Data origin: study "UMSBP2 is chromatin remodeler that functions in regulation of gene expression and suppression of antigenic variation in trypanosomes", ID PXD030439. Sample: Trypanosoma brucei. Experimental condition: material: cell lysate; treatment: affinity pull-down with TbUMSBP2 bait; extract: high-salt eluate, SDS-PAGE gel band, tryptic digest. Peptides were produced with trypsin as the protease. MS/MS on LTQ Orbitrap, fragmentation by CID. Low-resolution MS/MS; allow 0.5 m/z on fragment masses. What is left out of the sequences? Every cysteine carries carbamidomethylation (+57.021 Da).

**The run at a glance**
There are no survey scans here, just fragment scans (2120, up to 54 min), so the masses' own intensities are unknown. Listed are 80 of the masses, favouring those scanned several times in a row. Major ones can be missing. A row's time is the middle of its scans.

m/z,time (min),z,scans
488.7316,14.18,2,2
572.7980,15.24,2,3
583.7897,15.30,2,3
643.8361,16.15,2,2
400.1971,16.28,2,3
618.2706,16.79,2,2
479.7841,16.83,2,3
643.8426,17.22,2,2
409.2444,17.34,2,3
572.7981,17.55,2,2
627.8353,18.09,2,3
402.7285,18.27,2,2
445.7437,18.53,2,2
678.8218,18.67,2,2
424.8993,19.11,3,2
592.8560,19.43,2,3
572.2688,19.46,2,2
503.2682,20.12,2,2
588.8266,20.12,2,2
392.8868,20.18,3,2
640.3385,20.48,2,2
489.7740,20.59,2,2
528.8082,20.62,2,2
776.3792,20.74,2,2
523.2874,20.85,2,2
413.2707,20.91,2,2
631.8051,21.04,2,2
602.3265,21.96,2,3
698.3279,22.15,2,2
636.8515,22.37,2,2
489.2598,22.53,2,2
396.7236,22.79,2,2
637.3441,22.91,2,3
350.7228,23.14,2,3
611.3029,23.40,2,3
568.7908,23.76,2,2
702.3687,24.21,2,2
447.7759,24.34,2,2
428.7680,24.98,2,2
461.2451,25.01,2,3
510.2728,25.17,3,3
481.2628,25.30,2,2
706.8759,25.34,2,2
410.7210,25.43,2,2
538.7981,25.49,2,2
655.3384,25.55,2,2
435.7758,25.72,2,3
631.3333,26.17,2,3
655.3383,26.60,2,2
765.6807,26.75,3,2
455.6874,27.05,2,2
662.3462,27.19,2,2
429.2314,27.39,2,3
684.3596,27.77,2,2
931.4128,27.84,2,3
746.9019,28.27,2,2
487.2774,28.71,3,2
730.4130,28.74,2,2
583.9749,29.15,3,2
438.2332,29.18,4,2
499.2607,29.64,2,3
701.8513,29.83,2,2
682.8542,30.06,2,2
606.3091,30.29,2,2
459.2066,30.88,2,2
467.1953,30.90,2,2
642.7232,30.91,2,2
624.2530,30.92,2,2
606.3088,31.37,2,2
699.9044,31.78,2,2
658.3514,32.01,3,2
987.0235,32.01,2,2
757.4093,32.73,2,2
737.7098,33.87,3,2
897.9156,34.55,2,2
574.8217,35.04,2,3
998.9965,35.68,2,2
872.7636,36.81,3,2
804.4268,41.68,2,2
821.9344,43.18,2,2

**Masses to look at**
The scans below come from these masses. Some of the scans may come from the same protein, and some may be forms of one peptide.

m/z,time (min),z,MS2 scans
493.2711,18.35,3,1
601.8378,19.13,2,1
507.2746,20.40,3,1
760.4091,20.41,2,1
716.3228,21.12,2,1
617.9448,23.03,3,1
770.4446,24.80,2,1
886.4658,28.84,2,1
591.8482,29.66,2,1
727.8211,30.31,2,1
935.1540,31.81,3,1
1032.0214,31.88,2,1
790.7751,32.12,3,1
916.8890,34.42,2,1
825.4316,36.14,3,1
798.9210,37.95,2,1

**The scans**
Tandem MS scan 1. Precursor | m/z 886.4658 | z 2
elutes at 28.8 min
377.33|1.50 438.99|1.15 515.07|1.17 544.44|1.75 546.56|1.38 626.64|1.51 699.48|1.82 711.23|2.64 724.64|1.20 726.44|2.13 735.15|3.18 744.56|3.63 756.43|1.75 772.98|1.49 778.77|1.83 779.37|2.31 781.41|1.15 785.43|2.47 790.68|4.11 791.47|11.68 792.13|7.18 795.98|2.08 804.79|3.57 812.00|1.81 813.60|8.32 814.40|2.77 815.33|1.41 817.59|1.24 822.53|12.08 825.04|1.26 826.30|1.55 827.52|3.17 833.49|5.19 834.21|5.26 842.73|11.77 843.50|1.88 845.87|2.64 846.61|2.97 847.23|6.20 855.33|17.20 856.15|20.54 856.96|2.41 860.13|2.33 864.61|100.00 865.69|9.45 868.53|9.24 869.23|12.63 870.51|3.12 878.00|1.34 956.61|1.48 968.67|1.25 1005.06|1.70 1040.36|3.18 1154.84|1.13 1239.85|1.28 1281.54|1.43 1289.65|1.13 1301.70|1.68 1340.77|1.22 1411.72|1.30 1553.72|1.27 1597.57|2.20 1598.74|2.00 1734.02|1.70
Top candidate: no confident match

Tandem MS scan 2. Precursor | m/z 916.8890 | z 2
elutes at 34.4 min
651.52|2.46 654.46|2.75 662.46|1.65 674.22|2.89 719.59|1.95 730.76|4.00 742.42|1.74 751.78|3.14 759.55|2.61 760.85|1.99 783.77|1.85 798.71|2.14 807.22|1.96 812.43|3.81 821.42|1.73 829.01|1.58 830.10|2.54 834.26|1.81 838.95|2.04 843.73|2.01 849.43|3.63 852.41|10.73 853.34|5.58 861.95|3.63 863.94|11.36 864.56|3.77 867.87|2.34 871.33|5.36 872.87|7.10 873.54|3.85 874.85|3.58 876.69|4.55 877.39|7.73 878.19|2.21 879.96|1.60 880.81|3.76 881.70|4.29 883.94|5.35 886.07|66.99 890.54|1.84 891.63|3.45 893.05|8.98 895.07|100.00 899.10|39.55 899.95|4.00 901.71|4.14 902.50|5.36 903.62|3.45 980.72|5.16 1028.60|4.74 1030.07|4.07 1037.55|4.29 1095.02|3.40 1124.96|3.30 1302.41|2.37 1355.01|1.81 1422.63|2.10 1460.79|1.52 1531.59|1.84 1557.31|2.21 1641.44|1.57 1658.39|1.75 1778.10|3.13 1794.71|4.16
Top candidate: unidentified

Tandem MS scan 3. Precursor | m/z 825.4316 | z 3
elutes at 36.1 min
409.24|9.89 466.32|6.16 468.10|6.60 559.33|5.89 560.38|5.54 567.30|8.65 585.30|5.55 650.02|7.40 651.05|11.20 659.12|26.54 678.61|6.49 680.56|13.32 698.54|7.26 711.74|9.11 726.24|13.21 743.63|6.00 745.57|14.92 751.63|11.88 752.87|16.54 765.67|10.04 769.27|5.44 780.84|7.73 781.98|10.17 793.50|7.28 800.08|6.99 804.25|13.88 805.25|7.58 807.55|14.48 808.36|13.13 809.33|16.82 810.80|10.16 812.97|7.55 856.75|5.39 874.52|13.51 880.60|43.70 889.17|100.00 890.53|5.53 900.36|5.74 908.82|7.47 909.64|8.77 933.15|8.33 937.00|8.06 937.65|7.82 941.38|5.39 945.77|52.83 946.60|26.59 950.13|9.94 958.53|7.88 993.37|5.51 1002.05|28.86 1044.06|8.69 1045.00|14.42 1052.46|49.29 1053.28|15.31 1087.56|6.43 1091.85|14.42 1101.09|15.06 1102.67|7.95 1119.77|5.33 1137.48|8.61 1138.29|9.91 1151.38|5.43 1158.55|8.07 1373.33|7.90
Top candidate: LSAVTLLCDNANTRAESVADVVR (99%)
Protein: VHS domain-containing protein (Tb11.01.2540, Q383K2)
Assignments:
y5+: 559.33
y7+ +SV: 745.57
y8+ +E: 874.52
y12++: 659.12
y14++ +NA: 751.63
y15++ +D: 809.33
y16++ +C: 889.17
y18++ +LL: 1002.05
y19++ +T: 1052.46
b6+: 585.30
b7+ +L: 698.54
b10+ +CDN: 1087.56
b11+ +A: 1158.55
b14++ +NTR: 765.67
b18++: 958.53
b21++ +ADV: 1101.09
y12-H2O++: 650.02
y15-H2O++: 800.08
b7-H2O+: 680.56
b13-H2O++: 678.61
y17++ or y9+: 945.77

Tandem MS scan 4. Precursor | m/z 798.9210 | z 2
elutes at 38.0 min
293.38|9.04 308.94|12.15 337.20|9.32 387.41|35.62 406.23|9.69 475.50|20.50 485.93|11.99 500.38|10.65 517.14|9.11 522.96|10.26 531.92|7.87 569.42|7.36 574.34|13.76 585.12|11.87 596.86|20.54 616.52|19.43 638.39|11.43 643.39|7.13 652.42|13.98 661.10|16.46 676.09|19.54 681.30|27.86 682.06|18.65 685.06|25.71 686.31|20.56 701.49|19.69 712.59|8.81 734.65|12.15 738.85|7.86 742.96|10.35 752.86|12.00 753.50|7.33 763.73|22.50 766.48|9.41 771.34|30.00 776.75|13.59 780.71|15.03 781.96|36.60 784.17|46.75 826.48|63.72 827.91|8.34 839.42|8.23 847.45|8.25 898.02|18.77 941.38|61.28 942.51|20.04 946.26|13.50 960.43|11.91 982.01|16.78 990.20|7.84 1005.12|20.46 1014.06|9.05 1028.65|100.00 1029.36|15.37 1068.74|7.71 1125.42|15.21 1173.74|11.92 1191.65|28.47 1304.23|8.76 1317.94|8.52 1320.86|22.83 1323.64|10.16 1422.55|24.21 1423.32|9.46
Top candidate: IYEYSDPLTQLVR (99%)
Protein: Eukaryotic translation initiation factor 3 subunit E (Tb11.01.3420, Q383C1)
Assignments:
y3+ +LVR: 387.41
y5+ +TQ: 616.52
y7+ +PL: 826.48
y8+ +D: 941.38
y9+ +S: 1028.65
y10+ +Y: 1191.65
y11+ +E: 1320.86
y11++: 661.10
b3+ +IYE: 406.23
b4+ +Y: 569.42
b6+ +SD: 771.34
b11+: 1323.64
b12+ +V: 1422.55
y10-H2O+: 1173.74
b5-H2O+: 638.39
b6-H2O+: 753.50
y8+ iso1: 942.51

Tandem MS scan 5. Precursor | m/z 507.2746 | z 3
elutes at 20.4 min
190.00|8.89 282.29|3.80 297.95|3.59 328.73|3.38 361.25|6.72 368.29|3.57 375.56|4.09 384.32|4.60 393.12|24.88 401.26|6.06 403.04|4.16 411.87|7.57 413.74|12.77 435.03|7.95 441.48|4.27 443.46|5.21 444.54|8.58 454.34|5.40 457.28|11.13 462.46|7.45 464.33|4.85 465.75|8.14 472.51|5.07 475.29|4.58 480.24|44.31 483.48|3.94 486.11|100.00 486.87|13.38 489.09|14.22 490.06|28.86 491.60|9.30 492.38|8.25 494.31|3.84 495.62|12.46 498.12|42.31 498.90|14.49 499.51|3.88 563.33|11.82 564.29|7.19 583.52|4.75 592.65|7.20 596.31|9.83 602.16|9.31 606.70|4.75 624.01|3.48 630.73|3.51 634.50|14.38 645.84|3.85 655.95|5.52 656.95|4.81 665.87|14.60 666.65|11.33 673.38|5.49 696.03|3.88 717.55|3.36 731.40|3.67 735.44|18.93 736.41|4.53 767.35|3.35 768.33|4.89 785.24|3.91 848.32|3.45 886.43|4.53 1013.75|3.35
Top candidate: [Acetyl]-M[Oxidation]KKPELTATSVEK (98%)
Protein: Hygromycin resistance protein (Tb427.BES40.1, B3GVC2)
Assignments:
y4+: 462.46
y5+ +T: 563.33
y6+ +A: 634.50
y7+ +T: 735.44
y7++: 368.29
y9++ +EL: 489.09
y11++ +KP: 602.16
y12++ +K: 665.87
b1+ +[Acetyl]-M[Oxidation]: 190.00
b6++: 393.12
b7+ +T: 886.43
y9-H2O++: 480.24
y7+ iso1: 736.41

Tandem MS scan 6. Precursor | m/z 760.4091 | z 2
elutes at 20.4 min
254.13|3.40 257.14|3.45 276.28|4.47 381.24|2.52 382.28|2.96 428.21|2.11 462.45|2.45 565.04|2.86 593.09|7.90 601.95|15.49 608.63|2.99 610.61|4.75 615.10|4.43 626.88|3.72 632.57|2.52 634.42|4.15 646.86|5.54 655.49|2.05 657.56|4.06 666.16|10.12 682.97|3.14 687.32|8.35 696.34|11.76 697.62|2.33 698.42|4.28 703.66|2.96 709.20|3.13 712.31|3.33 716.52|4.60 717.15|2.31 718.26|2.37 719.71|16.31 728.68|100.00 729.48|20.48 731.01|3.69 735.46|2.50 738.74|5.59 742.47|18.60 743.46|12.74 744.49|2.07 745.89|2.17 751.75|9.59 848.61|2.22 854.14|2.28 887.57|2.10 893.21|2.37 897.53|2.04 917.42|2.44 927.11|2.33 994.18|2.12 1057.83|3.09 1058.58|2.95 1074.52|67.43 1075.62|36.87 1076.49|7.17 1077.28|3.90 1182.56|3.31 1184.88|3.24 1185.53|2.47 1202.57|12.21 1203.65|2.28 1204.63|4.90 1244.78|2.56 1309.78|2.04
The same neutral mass as scan 5, at another charge and at about the same time. The peaks in common include scan 5's y4+, y6+, y7+, y11++ and y12++.
Top candidate: [Acetyl]-M[Oxidation]KKPELTATSVEK (99%)
Protein: Hygromycin resistance protein (Tb427.BES40.1, B3GVC2)
Assignments:
y2+ +EK: 276.28
y4+ +SV: 462.45
y6+ +AT: 634.42
y7+ +T: 735.46
y8+ +L: 848.61
y10+ +PE: 1074.52
y11+ +K: 1202.57
y11++: 601.95
y12++ +K: 666.16
b9+: 1058.58
b11+ +SV: 1244.78
b12++ +E: 687.32
b3-H2O+: 428.21
b5-NH3+: 655.49
prec-H2O++: 751.75
y10+ iso1: 1075.62
y11+ iso1: 1203.65

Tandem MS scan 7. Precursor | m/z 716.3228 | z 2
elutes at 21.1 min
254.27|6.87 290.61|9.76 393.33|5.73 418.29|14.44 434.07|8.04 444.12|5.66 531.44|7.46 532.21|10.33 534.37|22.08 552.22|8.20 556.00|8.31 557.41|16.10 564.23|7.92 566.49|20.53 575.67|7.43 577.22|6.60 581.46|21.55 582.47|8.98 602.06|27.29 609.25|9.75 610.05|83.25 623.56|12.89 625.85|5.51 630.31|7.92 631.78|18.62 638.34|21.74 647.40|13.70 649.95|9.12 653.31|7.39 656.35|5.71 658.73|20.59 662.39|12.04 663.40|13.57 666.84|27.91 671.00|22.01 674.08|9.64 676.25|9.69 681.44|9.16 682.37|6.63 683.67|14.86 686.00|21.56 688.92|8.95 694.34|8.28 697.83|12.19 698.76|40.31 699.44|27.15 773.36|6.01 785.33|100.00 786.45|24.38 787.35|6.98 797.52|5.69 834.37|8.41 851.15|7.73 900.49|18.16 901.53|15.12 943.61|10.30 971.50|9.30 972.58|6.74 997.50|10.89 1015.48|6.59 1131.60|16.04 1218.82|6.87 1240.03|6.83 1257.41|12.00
Top candidate: VNSCADGFYKDR (99%)
Protein: Hygromycin resistance protein (Tb427.BES40.1, B3GVC2)
Assignments:
y3+ +KDR: 418.29
y4+ +Y: 581.46
y6+ +GF: 785.33
y6++: 393.33
y7+ +D: 900.49
y8+ +A: 971.50
y9+ +C: 1131.60
y9++: 566.49
y10+ +S: 1218.82
y10++: 610.05
y11++ +N: 666.84
b5+: 532.21
b6+ +D: 647.40
b11+: 1257.41
y4-NH3+: 564.23
b4-NH3+: 444.12
b6-NH3+: 630.31
b8-NH3+: 834.37
b9-NH3+: 997.50
y4+ iso1: 582.47
y6+ iso1: 786.45
y8+ iso1: 972.58

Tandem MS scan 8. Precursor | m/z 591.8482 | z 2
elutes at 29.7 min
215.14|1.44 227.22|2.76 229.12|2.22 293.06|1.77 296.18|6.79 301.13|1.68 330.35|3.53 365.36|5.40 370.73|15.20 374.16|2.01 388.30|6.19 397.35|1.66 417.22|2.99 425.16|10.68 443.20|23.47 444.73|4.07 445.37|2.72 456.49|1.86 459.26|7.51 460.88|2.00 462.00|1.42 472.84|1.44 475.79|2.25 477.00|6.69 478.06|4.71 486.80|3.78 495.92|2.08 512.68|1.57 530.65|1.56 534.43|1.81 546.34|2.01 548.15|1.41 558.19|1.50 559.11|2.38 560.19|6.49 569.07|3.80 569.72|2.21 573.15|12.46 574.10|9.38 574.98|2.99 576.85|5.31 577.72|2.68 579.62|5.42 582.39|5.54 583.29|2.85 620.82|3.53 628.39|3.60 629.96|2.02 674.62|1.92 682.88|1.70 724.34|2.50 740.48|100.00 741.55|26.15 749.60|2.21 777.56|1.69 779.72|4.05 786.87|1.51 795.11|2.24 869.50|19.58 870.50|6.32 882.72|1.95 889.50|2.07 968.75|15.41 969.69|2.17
Top candidate: LTVEPALANVR (99%)
Protein: RNA-binding protein, putative (Tb08.25L8.90, Q57XH6)
Assignments:
y3+ +NVR: 388.30
y4+ +A: 459.26
y7+ +PAL: 740.48
y7++: 370.73
y8+ +E: 869.50
y9+ +V: 968.75
b4+: 443.20
b3-H2O+: 296.18
b4-H2O+: 425.16
y7+ iso1: 741.55
y8+ iso1: 870.50
y9+ iso1: 969.69

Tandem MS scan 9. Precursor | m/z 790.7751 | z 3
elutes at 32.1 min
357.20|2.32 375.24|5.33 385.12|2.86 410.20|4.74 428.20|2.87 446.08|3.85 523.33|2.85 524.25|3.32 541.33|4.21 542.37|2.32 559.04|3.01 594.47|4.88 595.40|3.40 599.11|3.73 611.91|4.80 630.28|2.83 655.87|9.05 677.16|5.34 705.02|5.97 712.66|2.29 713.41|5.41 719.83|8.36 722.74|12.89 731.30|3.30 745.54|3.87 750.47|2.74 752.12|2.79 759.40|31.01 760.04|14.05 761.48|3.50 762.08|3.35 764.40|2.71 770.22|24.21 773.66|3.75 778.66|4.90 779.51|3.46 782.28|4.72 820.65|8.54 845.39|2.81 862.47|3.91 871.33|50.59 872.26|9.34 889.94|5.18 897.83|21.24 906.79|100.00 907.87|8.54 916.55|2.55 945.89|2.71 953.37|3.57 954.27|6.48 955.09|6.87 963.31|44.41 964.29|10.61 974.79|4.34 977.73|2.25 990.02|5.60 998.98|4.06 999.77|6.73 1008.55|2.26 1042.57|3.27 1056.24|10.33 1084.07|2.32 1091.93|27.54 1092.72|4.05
Top candidate: STADALATTTQVVNGELAKPVRK (90%)
Protein: Nucleolar RNA binding protein, putative (Tb09.160.3820, Q38F23)
Assignments:
y12++: 655.87
y13++ +Q: 719.83
y14++ +T: 770.22
y15++ +T: 820.65
y16++ +T: 871.33
y17++ +A: 906.79
y18++ +L: 963.31
y20++ +DA: 1056.24
y21++ +A: 1091.93
b4+: 375.24
b5+ +A: 446.08
b8+ +LAT: 731.30
b5-H2O+: 428.20
y17-H2O++ or y17-NH3++: 897.83

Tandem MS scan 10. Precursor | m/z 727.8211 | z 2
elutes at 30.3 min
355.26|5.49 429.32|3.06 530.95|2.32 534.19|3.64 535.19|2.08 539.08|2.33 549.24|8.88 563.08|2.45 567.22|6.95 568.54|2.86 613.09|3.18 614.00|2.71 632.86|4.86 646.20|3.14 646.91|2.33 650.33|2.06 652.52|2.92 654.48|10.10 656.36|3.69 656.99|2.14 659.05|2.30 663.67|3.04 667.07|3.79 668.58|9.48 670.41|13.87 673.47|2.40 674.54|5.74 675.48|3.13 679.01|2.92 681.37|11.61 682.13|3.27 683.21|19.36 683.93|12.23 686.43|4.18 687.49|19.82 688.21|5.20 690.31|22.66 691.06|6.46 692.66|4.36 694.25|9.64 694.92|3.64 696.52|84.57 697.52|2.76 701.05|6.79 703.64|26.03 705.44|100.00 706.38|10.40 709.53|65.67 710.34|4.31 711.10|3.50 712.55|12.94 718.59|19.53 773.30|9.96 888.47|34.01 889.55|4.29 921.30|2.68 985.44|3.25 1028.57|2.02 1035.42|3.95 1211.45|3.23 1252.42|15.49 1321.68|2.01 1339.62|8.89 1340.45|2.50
Top candidate: DGCSFPEKPSFSP (90%)
Protein: Adenosine kinase (Tb06.4M18.780, Q584S0)
Assignments:
y5+: 534.19
y8+ +PEK: 888.47
b5+: 567.22
b8+ +PEK: 921.30
b11+ +PSF: 1252.42
b5-H2O+: 549.24
b6-H2O+: 646.20
y12++ or b12++: 670.41
y12+ or b12+: 1339.62
prec-H2O++: 718.59
y8+ iso1: 889.55

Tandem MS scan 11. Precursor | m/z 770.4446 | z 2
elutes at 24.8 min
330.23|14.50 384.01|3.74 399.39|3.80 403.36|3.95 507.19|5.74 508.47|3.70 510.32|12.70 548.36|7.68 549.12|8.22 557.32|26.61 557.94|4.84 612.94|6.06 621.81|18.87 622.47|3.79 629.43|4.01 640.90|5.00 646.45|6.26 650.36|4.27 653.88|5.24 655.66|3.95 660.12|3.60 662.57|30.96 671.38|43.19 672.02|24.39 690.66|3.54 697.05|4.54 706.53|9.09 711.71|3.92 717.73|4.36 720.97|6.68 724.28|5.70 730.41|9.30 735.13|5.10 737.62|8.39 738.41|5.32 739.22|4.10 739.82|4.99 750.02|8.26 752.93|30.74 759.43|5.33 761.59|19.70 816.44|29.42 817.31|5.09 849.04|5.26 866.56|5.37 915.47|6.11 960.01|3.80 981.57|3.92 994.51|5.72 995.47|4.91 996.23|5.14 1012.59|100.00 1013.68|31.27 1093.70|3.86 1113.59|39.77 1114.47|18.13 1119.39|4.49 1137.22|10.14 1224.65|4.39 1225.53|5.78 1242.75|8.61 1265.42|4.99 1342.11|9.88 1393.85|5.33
Top candidate: no reliable match

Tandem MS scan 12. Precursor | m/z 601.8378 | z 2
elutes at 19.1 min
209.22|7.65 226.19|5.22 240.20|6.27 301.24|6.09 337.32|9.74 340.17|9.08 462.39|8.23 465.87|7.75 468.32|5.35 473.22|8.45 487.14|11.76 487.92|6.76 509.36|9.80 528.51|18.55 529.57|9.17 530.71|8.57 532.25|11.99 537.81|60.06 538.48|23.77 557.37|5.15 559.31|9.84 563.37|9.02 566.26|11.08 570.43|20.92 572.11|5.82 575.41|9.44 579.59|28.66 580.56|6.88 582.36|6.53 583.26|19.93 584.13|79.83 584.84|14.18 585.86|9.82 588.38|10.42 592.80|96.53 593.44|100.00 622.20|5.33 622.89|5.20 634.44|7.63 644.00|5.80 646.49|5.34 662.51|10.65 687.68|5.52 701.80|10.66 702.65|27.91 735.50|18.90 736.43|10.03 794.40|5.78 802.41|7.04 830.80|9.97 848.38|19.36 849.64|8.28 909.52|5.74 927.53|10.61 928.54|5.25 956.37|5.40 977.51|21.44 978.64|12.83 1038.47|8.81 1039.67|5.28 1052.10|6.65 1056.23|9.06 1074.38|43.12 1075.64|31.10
Against scan 5, the neutral mass is about 317.14 Da lighter. Shared peaks include scan 5's y4+, y5+, y6+ and y7+.
Top candidate: KPELTATSVEK (99%)
Protein: Hygromycin resistance protein (Tb427.BES40.1, B3GVC2)
Assignments:
y4+: 462.39
y5+ +T: 563.37
y6+ +A: 634.44
y7+ +T: 735.50
y8+ +L: 848.38
y9+ +E: 977.51
y10+ +P: 1074.38
y10++: 537.81
b2+ +KP: 226.19
b4+ +EL: 468.32
b9+: 927.53
b2-NH3+: 209.22
b3-H2O+: 337.32
b9-H2O+: 909.52
b10-H2O+: 1038.47
prec-H2O++: 592.80
y7+ iso1: 736.43
b9+ iso1: 928.54
y9+ iso1: 978.64

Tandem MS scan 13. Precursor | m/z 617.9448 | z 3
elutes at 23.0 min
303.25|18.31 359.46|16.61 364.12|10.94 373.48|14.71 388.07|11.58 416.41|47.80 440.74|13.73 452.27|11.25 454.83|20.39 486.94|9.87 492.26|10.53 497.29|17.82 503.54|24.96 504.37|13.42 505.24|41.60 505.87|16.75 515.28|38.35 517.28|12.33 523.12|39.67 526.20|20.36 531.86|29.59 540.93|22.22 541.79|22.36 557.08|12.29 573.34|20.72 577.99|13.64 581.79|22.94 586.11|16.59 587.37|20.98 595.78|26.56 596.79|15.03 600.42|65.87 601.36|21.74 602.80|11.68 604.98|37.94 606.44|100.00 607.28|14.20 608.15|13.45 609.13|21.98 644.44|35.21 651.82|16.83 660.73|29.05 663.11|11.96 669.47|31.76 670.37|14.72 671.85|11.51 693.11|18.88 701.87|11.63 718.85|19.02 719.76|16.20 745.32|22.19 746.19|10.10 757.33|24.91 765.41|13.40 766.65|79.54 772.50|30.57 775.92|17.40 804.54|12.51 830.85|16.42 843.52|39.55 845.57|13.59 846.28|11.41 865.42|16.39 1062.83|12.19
Top candidate: CCETGHYTAQEVIQR (99%)
Protein: Adenosine kinase (Tb06.4M18.780, Q584S0)
Assignments:
y2+ +QR: 303.25
y3+ +I: 416.41
y4+ +V: 515.28
y5+ +E: 644.44
y6+ +Q: 772.50
y7+ +A: 843.52
y12++: 701.87
y13++ +E: 766.65
b6+: 745.32
b7++ +Y: 454.83
b8++ +T: 505.24
b9++ +A: 540.93
b10++ +Q: 604.98
b11++ +E: 669.47
b12++ +V: 718.85
b9-H2O++: 531.86
b6+ iso1: 746.19

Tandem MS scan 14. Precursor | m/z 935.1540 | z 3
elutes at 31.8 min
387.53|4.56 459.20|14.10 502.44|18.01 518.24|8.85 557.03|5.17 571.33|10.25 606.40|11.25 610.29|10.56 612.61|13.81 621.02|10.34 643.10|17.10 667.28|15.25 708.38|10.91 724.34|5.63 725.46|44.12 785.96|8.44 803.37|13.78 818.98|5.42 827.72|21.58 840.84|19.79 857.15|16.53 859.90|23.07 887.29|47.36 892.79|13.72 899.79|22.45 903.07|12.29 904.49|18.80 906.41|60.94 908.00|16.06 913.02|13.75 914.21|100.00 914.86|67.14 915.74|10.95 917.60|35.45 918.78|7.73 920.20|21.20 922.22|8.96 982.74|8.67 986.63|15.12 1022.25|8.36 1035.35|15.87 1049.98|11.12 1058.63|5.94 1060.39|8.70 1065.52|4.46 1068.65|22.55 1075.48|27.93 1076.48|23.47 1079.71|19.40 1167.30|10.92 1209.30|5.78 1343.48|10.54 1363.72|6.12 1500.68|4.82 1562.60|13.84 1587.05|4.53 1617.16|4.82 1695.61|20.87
Top candidate: unknown

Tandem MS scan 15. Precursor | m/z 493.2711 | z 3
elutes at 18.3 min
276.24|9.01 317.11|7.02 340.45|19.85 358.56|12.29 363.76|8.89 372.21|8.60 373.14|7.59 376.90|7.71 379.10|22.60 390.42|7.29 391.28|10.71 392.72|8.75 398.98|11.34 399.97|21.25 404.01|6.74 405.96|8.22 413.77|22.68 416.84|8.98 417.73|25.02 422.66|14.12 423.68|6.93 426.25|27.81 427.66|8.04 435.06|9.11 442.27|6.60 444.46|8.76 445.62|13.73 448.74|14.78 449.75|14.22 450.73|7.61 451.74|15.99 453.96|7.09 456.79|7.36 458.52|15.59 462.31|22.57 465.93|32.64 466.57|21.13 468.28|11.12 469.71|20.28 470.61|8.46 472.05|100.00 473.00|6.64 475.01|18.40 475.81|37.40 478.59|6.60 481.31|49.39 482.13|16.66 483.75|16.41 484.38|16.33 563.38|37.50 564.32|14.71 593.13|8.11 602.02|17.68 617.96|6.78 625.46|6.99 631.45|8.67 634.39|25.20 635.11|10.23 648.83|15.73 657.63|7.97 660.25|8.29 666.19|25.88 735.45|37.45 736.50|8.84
Against scan 5, this peptide measures about 42.01 Da lighter. Shared peaks include that scan's y4+, y5+, y6+ and y7+. Shifted by that mass, divided by the ion's charge: scan 5's b6++ to 372.21.
Top candidate: M[Oxidation]KKPELTATSVEK (99%)
Protein: Hygromycin resistance protein (Tb427.BES40.1, B3GVC2)
Assignments:
y4+: 462.31
y5+ +T: 563.38
y6+ +A: 634.39
y7+ +T: 735.45
b6++: 372.21
b8++ +TA: 458.52
y2+ or b2+: 276.24
y11++ or b11++: 602.02
y5+ iso1: 564.32
y7+ iso1: 736.50

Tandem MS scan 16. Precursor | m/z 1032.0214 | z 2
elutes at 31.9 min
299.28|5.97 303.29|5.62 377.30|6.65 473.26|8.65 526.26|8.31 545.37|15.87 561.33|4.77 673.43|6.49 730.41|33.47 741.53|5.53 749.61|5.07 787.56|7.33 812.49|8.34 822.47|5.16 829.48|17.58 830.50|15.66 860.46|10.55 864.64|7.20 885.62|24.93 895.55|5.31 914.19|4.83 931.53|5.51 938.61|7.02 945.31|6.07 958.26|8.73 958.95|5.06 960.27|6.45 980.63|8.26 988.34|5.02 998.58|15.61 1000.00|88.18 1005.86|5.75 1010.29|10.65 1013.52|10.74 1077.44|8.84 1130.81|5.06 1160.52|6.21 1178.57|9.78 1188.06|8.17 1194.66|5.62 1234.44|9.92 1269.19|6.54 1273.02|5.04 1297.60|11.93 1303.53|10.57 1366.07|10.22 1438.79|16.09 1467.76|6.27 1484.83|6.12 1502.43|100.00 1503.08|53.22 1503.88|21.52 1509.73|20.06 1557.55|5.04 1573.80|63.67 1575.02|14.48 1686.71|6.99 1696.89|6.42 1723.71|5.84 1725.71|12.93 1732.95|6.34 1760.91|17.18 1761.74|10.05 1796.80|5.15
Top candidate: M[Oxidation]QTIAPNLTTM[Oxidation]VGEQIGAR (99%)
Protein: Nucleolar RNA binding protein, putative (Tb09.160.3820, Q38F23)
Assignments:
y3+ +GAR: 303.29
y6+ +EQI: 673.43
y7+ +G: 730.41
y8+ +V: 829.48
y10+ +TM[Oxidation]: 1077.44
y11+ +T: 1178.57
y15+: 1573.80
y15++: 787.56
b3+ +M[Oxidation]QT: 377.30
b5+ +IA: 561.33
b16+: 1760.91
y5-H2O+: 526.26
y8-NH3+: 812.49
y11-H2O+: 1160.52
y14-H2O+: 1484.83
b4-NH3+: 473.26
a16+: 1732.95
b8+ or y17-H2O++: 885.62
b16+ iso1: 1761.74

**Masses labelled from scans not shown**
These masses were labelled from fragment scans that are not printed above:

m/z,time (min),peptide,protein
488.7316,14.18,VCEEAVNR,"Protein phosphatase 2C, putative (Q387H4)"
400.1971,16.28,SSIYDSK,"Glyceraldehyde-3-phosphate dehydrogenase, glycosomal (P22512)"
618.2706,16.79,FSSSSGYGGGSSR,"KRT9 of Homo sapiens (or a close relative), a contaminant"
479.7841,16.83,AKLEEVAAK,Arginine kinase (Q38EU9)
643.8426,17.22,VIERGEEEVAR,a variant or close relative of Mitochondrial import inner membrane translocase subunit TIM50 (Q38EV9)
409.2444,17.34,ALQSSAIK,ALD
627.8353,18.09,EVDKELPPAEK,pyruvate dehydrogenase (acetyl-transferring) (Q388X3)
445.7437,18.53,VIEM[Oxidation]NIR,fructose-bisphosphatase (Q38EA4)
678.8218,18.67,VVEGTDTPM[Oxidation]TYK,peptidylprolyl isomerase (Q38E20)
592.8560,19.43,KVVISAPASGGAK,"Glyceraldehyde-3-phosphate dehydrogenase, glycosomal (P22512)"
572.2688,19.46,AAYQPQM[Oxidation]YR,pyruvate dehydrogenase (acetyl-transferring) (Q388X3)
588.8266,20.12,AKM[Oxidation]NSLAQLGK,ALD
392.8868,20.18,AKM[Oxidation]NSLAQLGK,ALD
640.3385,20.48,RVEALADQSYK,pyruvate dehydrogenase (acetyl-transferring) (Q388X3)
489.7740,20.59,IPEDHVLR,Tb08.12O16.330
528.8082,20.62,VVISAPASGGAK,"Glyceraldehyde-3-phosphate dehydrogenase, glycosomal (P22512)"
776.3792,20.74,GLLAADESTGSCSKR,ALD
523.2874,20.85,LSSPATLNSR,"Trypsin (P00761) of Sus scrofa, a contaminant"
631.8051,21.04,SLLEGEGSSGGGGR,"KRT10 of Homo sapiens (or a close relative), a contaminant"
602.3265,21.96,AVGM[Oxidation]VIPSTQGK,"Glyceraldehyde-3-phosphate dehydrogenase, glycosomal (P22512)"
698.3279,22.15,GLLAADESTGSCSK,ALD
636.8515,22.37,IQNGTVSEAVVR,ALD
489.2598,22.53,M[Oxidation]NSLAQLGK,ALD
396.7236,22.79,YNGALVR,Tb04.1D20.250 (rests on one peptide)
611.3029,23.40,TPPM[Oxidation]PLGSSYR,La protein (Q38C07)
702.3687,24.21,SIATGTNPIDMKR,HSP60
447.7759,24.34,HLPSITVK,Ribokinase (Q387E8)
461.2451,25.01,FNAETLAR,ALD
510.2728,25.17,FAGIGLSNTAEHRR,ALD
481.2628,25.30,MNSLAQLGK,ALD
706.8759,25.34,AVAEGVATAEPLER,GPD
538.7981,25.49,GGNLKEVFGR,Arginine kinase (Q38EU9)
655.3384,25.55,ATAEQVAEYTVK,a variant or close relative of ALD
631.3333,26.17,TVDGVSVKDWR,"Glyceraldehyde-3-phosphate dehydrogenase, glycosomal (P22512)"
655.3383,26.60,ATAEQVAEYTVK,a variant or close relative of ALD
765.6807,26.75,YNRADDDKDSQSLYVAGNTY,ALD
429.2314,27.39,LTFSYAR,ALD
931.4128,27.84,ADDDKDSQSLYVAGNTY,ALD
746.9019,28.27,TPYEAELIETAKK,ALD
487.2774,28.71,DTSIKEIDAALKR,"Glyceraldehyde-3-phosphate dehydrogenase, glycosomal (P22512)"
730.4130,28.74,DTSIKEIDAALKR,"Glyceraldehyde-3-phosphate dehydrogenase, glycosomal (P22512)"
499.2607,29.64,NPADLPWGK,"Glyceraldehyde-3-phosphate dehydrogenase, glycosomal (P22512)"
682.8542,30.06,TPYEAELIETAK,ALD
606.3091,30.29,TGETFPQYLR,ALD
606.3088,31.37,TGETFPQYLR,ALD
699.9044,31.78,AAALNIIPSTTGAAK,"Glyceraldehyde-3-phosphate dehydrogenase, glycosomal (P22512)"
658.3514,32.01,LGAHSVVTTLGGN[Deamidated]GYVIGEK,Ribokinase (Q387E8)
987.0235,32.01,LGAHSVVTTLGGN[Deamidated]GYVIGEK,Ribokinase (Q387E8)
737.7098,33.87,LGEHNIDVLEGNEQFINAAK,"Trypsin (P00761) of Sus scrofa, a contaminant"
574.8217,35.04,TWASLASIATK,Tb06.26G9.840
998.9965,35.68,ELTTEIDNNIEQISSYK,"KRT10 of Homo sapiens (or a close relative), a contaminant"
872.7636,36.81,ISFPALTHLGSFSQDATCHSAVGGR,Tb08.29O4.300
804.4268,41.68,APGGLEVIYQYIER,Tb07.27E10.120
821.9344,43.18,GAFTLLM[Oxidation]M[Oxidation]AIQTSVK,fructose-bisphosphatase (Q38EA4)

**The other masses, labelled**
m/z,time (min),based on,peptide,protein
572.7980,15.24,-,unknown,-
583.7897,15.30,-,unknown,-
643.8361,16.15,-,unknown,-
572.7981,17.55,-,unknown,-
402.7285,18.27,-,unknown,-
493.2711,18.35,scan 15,M[Oxidation]KKPELTATSVEK,Tb427.BES40.1
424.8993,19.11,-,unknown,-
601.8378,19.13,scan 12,KPELTATSVEK,Tb427.BES40.1
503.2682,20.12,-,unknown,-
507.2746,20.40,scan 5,[Acetyl]-M[Oxidation]KKPELTATSVEK,Tb427.BES40.1
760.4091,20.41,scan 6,[Acetyl]-M[Oxidation]KKPELTATSVEK,Tb427.BES40.1
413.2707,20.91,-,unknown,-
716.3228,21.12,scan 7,VNSCADGFYKDR,Tb427.BES40.1
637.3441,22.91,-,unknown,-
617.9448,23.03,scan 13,CCETGHYTAQEVIQR,Tb06.4M18.780
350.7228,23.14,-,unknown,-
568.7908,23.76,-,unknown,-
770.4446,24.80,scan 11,unknown,-
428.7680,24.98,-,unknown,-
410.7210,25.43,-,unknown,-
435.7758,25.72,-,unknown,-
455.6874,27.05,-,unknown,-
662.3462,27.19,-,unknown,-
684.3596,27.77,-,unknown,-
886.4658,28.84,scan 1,unknown,-
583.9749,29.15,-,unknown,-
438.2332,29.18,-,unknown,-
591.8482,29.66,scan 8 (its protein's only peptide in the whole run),LTVEPALANVR,Tb08.25L8.90 (rests on one peptide)
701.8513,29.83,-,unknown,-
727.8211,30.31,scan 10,DGCSFPEKPSFSP,Tb06.4M18.780
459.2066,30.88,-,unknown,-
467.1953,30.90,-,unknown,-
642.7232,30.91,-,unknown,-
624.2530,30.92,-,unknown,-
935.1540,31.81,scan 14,unknown,-
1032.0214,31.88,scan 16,M[Oxidation]QTIAPNLTTM[Oxidation]VGEQIGAR,"Nucleolar RNA binding protein, putative (Q38F23)"
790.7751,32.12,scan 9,STADALATTTQVVNGELAKPVRK,"Nucleolar RNA binding protein, putative (Q38F23)"
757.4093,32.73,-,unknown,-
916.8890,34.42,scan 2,unknown,-
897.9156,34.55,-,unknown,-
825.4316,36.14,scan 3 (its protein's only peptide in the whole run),LSAVTLLCDNANTRAESVADVVR,VHS domain-containing protein (Q383K2) (rests on one peptide)
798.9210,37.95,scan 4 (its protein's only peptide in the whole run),IYEYSDPLTQLVR,Eukaryotic translation initiation factor 3 subunit E (Q383C1) (rests on one peptide)

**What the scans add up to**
- Scans 5, 6, 7, 12 and 15: 3 peptides of Hygromycin resistance protein (Tb427.BES40.1, B3GVC2). These scans cover residues 1-13 and 50-61 of its 341 residues.
- Scans 9 and 16: 2 peptides of Nucleolar RNA binding protein, putative (Tb09.160.3820, Q38F23). These scans cover residues 106-128 and 335-353 of its 501 residues.
- Scans 10 and 13: 2 peptides of Adenosine kinase (Tb06.4M18.780, Q584S0). These scans cover residues 318-345 of its 345 residues.